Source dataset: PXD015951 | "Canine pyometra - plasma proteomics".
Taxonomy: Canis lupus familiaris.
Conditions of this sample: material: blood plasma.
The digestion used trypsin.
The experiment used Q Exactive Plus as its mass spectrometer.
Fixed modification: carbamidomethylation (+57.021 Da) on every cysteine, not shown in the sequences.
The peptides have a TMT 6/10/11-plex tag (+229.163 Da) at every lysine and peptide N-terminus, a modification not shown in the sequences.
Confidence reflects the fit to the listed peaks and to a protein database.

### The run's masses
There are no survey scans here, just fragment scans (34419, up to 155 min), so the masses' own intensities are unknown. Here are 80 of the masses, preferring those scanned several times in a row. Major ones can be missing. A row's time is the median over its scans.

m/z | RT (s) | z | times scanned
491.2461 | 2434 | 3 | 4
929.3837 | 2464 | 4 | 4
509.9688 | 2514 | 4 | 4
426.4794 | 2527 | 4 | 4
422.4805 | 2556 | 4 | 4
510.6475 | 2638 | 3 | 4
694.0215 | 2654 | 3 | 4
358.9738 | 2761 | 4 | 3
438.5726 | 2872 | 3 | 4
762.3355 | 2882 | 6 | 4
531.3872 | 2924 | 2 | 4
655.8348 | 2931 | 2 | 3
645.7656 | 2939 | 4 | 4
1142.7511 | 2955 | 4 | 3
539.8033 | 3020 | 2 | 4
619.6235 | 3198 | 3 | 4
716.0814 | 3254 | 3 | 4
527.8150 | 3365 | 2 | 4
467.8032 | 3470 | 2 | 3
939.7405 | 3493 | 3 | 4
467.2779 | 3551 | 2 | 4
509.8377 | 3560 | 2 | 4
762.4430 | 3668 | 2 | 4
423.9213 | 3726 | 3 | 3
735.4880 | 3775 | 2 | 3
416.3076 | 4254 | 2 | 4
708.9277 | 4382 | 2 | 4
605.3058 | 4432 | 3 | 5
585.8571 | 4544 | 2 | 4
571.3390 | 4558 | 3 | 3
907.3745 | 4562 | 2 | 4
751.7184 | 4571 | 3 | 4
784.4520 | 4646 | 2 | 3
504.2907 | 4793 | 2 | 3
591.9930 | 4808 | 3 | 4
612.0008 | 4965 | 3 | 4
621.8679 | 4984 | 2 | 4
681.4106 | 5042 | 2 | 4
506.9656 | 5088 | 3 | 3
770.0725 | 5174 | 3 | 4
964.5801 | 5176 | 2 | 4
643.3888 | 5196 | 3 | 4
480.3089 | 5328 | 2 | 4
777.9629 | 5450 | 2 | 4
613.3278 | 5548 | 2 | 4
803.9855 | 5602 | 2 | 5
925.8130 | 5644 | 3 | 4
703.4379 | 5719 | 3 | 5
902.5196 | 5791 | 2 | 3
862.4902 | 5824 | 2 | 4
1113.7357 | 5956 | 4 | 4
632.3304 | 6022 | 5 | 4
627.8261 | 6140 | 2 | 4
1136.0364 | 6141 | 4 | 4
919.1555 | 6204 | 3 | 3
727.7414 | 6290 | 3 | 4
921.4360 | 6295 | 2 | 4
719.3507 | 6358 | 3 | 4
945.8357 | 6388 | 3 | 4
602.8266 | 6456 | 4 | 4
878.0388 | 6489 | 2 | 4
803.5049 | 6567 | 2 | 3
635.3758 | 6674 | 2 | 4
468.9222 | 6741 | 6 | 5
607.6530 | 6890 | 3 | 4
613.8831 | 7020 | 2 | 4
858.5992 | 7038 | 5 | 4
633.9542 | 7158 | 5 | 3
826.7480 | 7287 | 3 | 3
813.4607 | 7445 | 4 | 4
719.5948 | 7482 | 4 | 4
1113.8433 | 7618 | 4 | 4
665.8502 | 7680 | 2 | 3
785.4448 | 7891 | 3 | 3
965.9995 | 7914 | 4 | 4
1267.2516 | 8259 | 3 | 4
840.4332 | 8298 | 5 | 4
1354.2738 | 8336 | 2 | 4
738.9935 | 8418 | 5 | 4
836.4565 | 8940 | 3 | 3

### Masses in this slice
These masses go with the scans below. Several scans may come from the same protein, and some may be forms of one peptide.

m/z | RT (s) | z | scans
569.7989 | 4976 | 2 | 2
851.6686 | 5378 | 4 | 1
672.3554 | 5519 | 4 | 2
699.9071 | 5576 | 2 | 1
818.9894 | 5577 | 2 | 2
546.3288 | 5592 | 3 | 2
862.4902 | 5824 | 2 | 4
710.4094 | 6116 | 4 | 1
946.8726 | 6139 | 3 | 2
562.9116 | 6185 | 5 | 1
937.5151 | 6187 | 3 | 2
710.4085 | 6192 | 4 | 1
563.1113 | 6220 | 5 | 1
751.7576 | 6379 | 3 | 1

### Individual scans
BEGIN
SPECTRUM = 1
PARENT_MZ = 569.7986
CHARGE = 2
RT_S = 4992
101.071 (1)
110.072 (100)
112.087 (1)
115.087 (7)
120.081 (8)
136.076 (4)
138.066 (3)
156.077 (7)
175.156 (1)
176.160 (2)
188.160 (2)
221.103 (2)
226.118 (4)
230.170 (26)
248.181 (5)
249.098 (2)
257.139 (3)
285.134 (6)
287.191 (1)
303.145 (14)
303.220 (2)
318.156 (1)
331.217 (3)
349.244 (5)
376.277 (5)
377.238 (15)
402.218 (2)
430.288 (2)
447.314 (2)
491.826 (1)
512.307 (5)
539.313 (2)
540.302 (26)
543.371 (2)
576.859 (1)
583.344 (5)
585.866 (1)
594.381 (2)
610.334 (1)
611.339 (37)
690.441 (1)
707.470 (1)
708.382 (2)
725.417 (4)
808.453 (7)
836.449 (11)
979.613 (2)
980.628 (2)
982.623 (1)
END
First choice: FYAPQHF (good)
From: Pentraxin family member (CRP, A0A8C0T016)
Ions assigned:
101.071  imm(Q)
110.072  imm(H)
120.081  imm(F)
136.076  imm(Y)
226.118  PQ internal
230.170  intact tag
285.134  y2-H2O
303.145  y2
349.244  a1
377.238  b1
512.307  a2
540.302  b2
583.344  a3
611.339  b3
808.453  a5
836.449  b5

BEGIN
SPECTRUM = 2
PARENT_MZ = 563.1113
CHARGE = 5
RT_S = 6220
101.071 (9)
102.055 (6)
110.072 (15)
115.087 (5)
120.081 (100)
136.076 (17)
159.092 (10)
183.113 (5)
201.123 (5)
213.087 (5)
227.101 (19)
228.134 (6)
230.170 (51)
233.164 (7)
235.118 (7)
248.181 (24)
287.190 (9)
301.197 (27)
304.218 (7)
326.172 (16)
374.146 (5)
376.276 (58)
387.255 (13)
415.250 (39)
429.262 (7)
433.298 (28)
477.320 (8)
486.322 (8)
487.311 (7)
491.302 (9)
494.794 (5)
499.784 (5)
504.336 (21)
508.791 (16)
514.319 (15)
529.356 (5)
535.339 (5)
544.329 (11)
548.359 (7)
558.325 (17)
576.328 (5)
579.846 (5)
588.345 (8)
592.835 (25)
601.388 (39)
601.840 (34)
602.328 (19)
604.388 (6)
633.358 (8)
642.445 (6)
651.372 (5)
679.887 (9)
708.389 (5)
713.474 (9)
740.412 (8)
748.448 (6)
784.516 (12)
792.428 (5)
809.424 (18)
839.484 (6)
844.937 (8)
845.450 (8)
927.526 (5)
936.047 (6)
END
First choice: ERPGLFSVSVGGSDAFINFPQK as its M+1 isotope (good); or ERPGLFSVSVGGSDAFIN(deam)FPQK (speculative)
The 1 Da shift has two readings: isotope or deamidation.
From: Pentraxin family member (CRP, A0A8C0T016)
Ions assigned under the best match:
101.071  imm(Q)
102.055  imm(E)
120.081  imm(F)
228.134  IN internal
230.170  intact tag
301.197  y3++
376.276  y1
486.322  y2-H2O
499.784  b7-H2O++
504.336  y2
508.791  b7++
558.325  b8++
592.835  b9-H2O++
601.388  y3
601.840  b9++
651.372  b10++
679.887  b11++
708.389  b12++
748.448  y4
809.424  b14++
844.937  b15++

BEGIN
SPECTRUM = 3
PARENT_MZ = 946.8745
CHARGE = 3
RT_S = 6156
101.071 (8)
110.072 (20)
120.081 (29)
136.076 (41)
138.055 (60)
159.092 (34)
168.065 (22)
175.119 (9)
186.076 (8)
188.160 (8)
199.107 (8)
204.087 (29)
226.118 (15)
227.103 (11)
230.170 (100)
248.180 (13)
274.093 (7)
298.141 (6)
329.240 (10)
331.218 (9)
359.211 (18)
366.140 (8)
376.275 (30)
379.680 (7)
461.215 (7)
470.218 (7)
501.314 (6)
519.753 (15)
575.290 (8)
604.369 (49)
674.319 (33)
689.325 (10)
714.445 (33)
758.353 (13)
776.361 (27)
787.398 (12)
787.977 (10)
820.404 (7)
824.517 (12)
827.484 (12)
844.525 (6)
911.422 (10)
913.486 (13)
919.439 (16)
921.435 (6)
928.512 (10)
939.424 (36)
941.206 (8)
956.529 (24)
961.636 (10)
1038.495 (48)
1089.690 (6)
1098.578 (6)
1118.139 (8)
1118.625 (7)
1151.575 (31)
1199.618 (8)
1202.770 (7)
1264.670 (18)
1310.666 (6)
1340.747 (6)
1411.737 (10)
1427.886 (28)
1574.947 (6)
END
First choice: ESENSYVILFPQLQKPMK (firm)
From: Pentraxin family member (CRP, A0A8C0T016)
Ions assigned:
101.071  imm(Q)
120.081  imm(F)
136.076  imm(Y)
226.118  PQ internal
230.170  intact tag
331.218  a1
359.211  b1
376.275  y1
575.290  b3
604.369  y3
689.325  b4
714.445  y8++
758.353  b5-H2O
776.361  b5
787.977  y9++
824.517  PQLQK internal
844.525  y10++
939.424  b6
941.206  p-NH3+++
961.636  y4
1038.495  b7
1089.690  y5
1118.139  b15++
1151.575  b8
1202.770  y6
1264.670  b9
1411.737  b10
1427.886  y8
1574.947  y9

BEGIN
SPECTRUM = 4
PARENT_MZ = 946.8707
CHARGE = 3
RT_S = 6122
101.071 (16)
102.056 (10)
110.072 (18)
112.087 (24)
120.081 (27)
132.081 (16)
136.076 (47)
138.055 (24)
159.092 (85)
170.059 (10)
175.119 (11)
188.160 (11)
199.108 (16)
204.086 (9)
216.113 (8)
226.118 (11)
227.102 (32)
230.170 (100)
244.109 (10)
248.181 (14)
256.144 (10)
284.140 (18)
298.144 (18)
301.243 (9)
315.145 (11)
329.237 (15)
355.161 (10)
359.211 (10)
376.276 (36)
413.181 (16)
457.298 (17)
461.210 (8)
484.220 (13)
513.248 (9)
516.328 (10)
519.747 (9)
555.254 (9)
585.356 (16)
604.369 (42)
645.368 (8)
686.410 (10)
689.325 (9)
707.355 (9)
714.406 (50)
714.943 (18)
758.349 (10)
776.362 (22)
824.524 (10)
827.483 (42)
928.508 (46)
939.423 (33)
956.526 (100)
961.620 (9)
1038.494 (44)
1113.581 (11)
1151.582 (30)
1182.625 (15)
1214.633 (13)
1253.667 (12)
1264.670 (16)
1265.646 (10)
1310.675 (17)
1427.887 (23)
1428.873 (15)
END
Same precursor as scan 3. The peaks in common include that scan's b6, b7, b8, b9, y1, y3, y4 and y8.
First choice: ESENSYVILFPQLQKPMK (firm)
From: Pentraxin family member (CRP, A0A8C0T016)
Ions assigned:
101.071  imm(Q)
102.056  imm(E)
120.081  imm(F)
136.076  imm(Y)
230.170  intact tag
359.211  b1
376.276  y1
604.369  y3
689.325  b4
758.349  b5-H2O
776.362  b5
824.524  PQLQK internal
939.423  b6
961.620  y4
1038.494  b7
1151.582  b8
1264.670  b9
1427.887  y8

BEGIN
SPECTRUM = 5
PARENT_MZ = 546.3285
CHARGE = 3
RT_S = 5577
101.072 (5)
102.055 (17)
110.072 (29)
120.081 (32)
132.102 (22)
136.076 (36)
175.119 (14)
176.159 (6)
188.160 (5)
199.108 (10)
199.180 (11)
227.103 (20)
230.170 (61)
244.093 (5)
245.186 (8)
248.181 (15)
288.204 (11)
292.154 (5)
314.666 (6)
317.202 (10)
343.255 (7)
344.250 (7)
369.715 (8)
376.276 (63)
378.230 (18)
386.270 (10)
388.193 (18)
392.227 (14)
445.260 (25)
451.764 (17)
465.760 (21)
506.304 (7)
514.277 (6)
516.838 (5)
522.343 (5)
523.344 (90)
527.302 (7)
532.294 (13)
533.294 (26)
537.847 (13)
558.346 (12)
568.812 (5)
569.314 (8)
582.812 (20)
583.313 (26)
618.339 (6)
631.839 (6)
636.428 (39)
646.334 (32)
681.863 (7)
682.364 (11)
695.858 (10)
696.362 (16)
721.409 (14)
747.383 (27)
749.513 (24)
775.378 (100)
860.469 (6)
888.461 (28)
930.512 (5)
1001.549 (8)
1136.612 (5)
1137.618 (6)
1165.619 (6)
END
First choice: SQSNEILLFK (firm)
From: Pentraxin family member (CRP, A0A8C0T016)
Ions assigned:
101.072  imm(Q)
102.055  imm(E)
120.081  imm(F)
230.170  intact tag
244.093  NE internal
317.202  b1
376.276  y1
445.260  b2
514.277  b3-H2O
523.344  y2
532.294  b3
618.339  a4
636.428  y3
646.334  b4
747.383  a5
749.513  y4
775.378  b5
860.469  a6
888.461  b6
1001.549  b7

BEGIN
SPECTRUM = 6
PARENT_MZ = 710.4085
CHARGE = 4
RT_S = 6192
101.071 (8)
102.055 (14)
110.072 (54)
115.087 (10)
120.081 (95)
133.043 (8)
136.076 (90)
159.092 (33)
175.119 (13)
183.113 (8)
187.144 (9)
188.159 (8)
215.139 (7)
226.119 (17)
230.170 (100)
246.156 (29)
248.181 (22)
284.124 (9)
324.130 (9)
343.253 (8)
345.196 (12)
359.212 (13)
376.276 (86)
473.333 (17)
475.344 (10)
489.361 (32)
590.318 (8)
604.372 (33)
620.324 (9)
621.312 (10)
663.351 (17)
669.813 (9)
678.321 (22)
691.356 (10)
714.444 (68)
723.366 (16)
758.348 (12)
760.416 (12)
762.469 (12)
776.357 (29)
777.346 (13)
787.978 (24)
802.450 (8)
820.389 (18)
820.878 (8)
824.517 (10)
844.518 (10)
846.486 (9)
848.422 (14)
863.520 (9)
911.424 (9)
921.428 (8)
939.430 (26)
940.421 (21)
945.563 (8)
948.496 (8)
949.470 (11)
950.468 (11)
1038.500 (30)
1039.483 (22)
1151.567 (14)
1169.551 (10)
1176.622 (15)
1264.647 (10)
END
The same neutral mass as scan 3, at another charge. The peaks in common include that scan's b7, b8, b9, y1, y3, y8++, y9++ and y10++.
First choice: ESENSYVILFPQLQKPMK (firm)
From: Pentraxin family member (CRP, A0A8C0T016)
Ions assigned:
101.071  imm(Q)
102.055  imm(E)
120.081  imm(F)
136.076  imm(Y)
226.119  PQ internal
230.170  intact tag
359.212  b1
376.276  y1
604.372  y3
714.444  y8++
758.348  b5-H2O
776.357  b5
787.978  y9++
824.517  PQLQK internal
844.518  y10++
911.424  a6
921.428  b6-H2O
939.430  b6
1038.500  b7
1151.567  b8
1264.647  b9

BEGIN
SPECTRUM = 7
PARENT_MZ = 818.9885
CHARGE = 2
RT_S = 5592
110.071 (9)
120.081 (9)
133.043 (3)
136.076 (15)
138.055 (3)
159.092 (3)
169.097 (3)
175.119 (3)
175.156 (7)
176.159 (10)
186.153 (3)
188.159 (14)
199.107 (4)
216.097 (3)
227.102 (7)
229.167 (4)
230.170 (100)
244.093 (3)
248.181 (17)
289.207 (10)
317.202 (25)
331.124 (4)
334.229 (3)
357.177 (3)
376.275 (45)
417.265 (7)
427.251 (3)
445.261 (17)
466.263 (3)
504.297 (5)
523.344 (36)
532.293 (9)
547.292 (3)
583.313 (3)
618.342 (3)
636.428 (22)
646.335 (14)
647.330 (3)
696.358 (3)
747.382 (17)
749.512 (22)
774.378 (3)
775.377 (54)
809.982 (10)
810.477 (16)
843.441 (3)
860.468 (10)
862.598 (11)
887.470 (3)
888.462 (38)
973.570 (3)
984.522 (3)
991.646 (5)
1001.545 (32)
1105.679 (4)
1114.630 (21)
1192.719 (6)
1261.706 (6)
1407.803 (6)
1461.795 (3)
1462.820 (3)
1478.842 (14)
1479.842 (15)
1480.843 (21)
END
The same neutral mass as scan 5, in a different charge state and at about the same time. Recurring here: that scan's b4, b5, b6, b7, y1, y2, y3 and y4.
First choice: SQSNEILLFK (firm)
From: Pentraxin family member (CRP, A0A8C0T016)
Ions assigned:
120.081  imm(F)
216.097  QS internal
230.170  intact tag
244.093  NE internal
289.207  a1
317.202  b1
331.124  SNE internal
357.177  NEI internal
376.275  y1
417.265  a2
427.251  b2-H2O
445.261  b2
504.297  a3
523.344  y2
532.293  b3
618.342  a4
636.428  y3
646.335  b4
747.382  a5
749.512  y4
775.377  b5
809.982  p-H2O++
810.477  p-NH3++
860.468  a6
862.598  y5
888.462  b6
984.522  b7-NH3
991.646  y6
1001.545  b7
1105.679  y7
1114.630  b8
1192.719  y8
1261.706  b9

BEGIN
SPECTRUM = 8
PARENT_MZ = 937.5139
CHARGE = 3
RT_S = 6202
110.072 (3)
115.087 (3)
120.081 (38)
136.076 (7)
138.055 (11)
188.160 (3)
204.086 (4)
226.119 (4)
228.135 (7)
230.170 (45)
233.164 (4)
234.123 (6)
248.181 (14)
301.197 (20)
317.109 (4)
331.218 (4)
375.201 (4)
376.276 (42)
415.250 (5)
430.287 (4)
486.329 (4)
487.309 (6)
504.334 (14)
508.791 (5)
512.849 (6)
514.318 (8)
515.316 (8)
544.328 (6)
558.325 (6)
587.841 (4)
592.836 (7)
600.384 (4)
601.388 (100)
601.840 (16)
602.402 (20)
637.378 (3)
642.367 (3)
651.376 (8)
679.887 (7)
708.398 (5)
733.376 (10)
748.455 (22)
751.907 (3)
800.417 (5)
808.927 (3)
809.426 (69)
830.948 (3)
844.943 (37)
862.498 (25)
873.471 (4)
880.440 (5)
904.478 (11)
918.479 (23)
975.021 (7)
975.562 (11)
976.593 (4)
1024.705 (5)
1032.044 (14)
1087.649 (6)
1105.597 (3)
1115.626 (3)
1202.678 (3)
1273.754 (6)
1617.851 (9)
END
First choice: ERPGLFSVSVGGSDAFINFPQK (firm)
From: Pentraxin family member (CRP, A0A8C0T016)
Ions assigned:
120.081  imm(F)
226.119  PQ internal
228.135  IN internal
230.170  intact tag
301.197  y3++
317.109  GGSD internal
331.218  a1
375.201  FIN internal
376.276  y1
487.309  y2-NH3
504.334  y2
508.791  b7++
515.316  b2
558.325  b8++
592.836  b9-H2O++
601.388  y3
601.840  b9++
642.367  b10-H2O++
651.376  b10++
679.887  b11++
708.398  b12++
748.455  y4
751.907  b13++
800.417  b14-H2O++
809.426  b14++
844.943  b15++
862.498  y5
918.479  b16++
975.021  b17++
1032.044  b18++
1202.678  b9
1617.851  b14

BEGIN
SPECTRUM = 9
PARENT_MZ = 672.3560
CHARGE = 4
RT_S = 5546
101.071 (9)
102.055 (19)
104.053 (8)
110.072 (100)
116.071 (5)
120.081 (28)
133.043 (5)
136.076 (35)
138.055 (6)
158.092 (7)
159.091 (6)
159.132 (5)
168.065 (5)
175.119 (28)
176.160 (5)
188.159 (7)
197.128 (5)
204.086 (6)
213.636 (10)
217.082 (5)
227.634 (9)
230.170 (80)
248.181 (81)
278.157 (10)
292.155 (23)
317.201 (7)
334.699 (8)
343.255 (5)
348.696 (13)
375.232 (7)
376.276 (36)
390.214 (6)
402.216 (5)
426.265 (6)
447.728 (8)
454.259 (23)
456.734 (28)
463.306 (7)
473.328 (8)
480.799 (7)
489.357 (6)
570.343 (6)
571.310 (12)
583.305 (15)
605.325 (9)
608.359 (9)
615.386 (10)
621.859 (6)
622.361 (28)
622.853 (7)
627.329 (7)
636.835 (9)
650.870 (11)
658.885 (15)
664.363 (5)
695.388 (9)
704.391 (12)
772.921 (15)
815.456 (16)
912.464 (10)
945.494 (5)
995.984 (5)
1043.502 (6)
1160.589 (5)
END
First choice: no confident match

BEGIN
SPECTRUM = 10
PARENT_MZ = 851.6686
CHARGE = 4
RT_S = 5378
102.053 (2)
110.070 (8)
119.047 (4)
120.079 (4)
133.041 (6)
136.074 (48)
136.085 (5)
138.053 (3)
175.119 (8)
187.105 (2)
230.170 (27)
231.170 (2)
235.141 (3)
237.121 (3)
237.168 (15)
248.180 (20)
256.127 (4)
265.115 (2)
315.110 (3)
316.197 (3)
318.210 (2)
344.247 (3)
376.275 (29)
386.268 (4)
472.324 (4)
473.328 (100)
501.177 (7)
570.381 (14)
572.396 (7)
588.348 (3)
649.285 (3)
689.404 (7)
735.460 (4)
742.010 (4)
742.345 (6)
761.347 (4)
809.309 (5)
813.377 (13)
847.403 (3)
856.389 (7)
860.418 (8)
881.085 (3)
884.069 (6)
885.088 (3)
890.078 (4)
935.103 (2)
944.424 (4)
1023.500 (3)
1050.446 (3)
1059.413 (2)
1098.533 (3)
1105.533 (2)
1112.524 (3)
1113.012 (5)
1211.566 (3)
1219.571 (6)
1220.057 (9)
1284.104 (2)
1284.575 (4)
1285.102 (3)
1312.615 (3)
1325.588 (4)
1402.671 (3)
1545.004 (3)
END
First choice: unknown

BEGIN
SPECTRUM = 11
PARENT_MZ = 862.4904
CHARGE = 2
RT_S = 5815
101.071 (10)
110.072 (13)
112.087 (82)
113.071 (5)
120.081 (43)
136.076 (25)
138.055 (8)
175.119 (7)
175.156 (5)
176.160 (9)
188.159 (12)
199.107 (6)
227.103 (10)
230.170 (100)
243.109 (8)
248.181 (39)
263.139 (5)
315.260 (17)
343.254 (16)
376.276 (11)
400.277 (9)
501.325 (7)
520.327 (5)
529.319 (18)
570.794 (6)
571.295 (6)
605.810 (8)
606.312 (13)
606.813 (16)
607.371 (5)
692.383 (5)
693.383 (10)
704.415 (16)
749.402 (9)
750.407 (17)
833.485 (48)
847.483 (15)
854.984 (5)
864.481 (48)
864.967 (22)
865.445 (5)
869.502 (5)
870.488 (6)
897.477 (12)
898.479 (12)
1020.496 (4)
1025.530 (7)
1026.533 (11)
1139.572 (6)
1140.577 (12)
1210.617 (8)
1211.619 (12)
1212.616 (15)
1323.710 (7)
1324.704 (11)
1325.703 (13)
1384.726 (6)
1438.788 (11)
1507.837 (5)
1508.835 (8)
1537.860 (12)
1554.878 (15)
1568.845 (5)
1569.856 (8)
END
First choice: unassigned

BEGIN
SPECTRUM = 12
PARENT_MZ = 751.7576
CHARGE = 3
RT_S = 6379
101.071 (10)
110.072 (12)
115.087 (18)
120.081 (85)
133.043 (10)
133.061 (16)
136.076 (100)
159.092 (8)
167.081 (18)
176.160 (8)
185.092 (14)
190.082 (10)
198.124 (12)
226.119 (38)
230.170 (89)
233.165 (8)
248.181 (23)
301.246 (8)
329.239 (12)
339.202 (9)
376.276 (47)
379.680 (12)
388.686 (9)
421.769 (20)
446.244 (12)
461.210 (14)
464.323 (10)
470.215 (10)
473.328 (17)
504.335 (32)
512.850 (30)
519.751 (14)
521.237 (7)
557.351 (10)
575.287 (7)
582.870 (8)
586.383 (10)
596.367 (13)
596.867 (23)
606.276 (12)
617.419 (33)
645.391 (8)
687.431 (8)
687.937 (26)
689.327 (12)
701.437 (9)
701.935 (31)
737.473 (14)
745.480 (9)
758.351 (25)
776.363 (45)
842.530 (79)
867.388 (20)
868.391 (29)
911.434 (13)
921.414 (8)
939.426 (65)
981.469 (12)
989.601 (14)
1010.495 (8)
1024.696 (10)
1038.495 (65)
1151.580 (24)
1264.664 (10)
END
Compared with scan 4, the neutral mass is about 585.34 Da lighter. Shared peaks include scan 4's b4, b5, b6, b7, b8, b9 and y1. Moved by the same mass: that scan's y8 to 842.530 (y5 here).
First choice: ESENSYVILFPQLQK (firm)
From: Pentraxin family member (CRP, A0A8C0T016)
Ions assigned:
101.071  imm(Q)
120.081  imm(F)
136.076  imm(Y)
198.124  PQ-CO internal
226.119  PQ internal
230.170  intact tag
339.202  PQL internal
376.276  y1
421.769  y5++
446.244  b2
504.335  y2
575.287  b3
617.419  y3
689.327  b4
745.480  y4
758.351  b5-H2O
776.363  b5
842.530  y5
911.434  a6
921.414  b6-H2O
939.426  b6
989.601  y6
1010.495  a7
1038.495  b7
1151.580  b8
1264.664  b9

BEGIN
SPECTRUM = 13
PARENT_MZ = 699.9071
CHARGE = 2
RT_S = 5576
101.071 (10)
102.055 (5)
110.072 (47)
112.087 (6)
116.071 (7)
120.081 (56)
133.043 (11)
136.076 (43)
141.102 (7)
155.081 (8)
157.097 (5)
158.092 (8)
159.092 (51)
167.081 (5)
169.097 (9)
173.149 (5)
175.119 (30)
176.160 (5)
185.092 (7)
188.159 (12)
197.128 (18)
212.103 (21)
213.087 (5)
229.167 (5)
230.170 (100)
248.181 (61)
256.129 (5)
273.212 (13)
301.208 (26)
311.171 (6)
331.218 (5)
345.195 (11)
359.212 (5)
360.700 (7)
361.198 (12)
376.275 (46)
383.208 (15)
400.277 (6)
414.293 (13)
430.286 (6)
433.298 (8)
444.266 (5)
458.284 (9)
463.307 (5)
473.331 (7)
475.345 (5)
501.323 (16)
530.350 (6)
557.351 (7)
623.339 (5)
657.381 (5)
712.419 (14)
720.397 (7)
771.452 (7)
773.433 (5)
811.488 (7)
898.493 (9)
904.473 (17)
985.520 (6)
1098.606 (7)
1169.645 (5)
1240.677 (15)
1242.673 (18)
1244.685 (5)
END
First choice: ALSPNVLNWR (firm)
From: Pentraxin family member (CRP, A0A8C0T016)
Ions assigned:
112.087  imm(R-NH3)
158.092  y1-NH3
159.092  imm(W)
175.119  y1
230.170  intact tag
273.212  a1
301.208  b1
311.171  PNV internal
361.198  y2
414.293  b2
473.331  a3
501.323  b3
712.419  b5
811.488  b6
898.493  y7
985.520  y8
1098.606  y9

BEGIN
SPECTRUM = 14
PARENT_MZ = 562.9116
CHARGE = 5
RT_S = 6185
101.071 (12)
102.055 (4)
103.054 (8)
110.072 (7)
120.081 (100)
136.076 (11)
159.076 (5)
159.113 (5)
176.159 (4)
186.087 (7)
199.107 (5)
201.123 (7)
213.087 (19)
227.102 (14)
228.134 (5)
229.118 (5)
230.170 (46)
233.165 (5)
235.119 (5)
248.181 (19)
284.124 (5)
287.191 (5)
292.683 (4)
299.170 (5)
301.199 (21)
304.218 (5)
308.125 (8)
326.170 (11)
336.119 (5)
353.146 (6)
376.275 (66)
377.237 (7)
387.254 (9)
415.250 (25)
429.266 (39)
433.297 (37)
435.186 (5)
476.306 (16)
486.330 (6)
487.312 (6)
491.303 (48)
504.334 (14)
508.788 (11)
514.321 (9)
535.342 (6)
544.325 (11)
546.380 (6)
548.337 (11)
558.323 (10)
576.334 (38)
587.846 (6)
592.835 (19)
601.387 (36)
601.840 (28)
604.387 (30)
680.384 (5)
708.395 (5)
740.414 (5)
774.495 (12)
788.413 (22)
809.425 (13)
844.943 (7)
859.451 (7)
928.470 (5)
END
The same neutral mass as scan 8, in a different charge state and at about the same time. The peaks in common include that scan's b9++, b12++, b14++, b15++, y1, y2, y3 and y3++.
First choice: ERPGLFSVSVGGSDAFINFPQK (good)
From: Pentraxin family member (CRP, A0A8C0T016)
Ions assigned:
101.071  imm(Q)
102.055  imm(E)
120.081  imm(F)
230.170  intact tag
292.683  y3-NH3++
301.199  y3++
376.275  y1
504.334  y2
508.788  b7++
558.323  b8++
592.835  b9-H2O++
601.387  y3
601.840  b9++
708.395  b12++
809.425  b14++
844.943  b15++

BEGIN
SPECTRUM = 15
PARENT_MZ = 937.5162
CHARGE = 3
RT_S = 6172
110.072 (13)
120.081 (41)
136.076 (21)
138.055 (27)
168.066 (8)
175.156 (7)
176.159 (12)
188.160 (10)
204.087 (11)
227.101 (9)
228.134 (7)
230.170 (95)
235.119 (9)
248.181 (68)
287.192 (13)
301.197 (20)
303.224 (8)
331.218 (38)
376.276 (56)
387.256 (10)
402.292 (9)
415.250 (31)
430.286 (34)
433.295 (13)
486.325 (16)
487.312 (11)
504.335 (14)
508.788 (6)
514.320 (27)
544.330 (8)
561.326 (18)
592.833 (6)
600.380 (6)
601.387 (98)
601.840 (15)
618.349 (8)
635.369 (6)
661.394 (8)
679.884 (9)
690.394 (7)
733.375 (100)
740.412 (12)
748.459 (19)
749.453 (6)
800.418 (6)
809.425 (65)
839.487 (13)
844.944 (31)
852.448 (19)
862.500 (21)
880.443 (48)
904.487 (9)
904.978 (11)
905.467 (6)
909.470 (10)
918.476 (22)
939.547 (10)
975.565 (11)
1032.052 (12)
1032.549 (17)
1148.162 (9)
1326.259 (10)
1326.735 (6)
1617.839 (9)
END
Same neutral mass as scan 14, at another charge and at about the same time. The peaks in common include scan 14's b7++, b9++, b14++, b15++, y1, y2, y3 and y3++.
First choice: ERPGLFSVSVGGSDAFINFPQK (firm)
From: Pentraxin family member (CRP, A0A8C0T016)
Ions assigned:
120.081  imm(F)
230.170  intact tag
301.197  y3++
331.218  a1
376.276  y1
486.325  y2-H2O
504.335  y2
508.788  b7++
592.833  b9-H2O++
601.387  y3
601.840  b9++
679.884  b11++
748.459  y4
800.418  b14-H2O++
809.425  b14++
844.944  b15++
862.500  y5
909.470  b16-H2O++
918.476  b16++
1032.052  b18++
1032.549  b18++ isotope
1617.839  b14

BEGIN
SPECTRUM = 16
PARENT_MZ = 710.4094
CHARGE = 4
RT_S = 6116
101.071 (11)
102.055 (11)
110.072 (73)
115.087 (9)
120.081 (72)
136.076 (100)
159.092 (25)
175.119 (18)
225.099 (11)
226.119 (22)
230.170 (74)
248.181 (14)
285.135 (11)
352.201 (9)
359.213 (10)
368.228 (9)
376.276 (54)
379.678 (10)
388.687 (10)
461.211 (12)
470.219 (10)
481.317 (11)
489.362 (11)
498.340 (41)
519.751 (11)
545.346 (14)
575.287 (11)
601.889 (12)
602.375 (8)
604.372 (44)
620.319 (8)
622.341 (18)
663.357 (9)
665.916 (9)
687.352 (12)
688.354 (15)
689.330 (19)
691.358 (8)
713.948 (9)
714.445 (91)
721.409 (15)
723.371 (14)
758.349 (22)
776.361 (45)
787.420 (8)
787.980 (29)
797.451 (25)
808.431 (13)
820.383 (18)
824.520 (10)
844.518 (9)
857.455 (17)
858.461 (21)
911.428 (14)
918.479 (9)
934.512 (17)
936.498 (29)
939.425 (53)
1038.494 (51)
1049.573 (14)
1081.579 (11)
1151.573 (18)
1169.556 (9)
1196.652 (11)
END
Same precursor as scan 6. The peaks in common include scan 6's b6, b7, b8, y1, y3, y8++, y9++ and y10++.
First choice: ESENSYVILFPQLQKPMK (firm)
From: Pentraxin family member (CRP, A0A8C0T016)
Ions assigned:
101.071  imm(Q)
102.055  imm(E)
120.081  imm(F)
136.076  imm(Y)
226.119  PQ internal
230.170  intact tag
359.213  b1
376.276  y1
481.317  y4++
545.346  y5++
575.287  b3
601.889  y6++
604.372  y3
665.916  y7++
689.330  b4
714.445  y8++
758.349  b5-H2O
776.361  b5
787.980  y9++
824.520  PQLQK internal
844.518  y10++
911.428  a6
939.425  b6
1038.494  b7
1151.573  b8
Likely interfering peptide: GFTSVSQIFHSPDLPIR (3+), giving y1 175.119, y4 498.340, b4 622.341, b5 721.409, y7 797.451, y8 934.512, b7 936.498, y9 1081.579, b9 1196.652

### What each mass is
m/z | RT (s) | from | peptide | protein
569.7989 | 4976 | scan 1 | FYAPQHF | CRP
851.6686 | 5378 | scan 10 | unassigned | -
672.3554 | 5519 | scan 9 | unassigned | -
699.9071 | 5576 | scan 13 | ALSPNVLNWR | CRP
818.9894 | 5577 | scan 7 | SQSNEILLFK | CRP
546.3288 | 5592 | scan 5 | SQSNEILLFK | CRP
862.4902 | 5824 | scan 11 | unassigned | -
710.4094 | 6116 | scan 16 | ESENSYVILFPQLQKPMK | CRP
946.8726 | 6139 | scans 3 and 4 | ESENSYVILFPQLQKPMK | CRP
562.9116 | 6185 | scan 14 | ERPGLFSVSVGGSDAFINFPQK | CRP
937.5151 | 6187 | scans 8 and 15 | ERPGLFSVSVGGSDAFINFPQK | CRP
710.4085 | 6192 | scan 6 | ESENSYVILFPQLQKPMK | CRP
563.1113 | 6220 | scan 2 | ERPGLFSVSVGGSDAFINFPQK as its M+1 isotope | CRP
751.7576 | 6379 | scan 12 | ESENSYVILFPQLQK | CRP

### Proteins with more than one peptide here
- Scans 1, 2, 3, 4, 5, 6, 7, 8, 12, 13, 14, 15 and 16: 6 peptides of Pentraxin family member (CRP, A0A8C0T016). These scans cover residues 58-75, 100-138 and 221-230 of its 248 residues.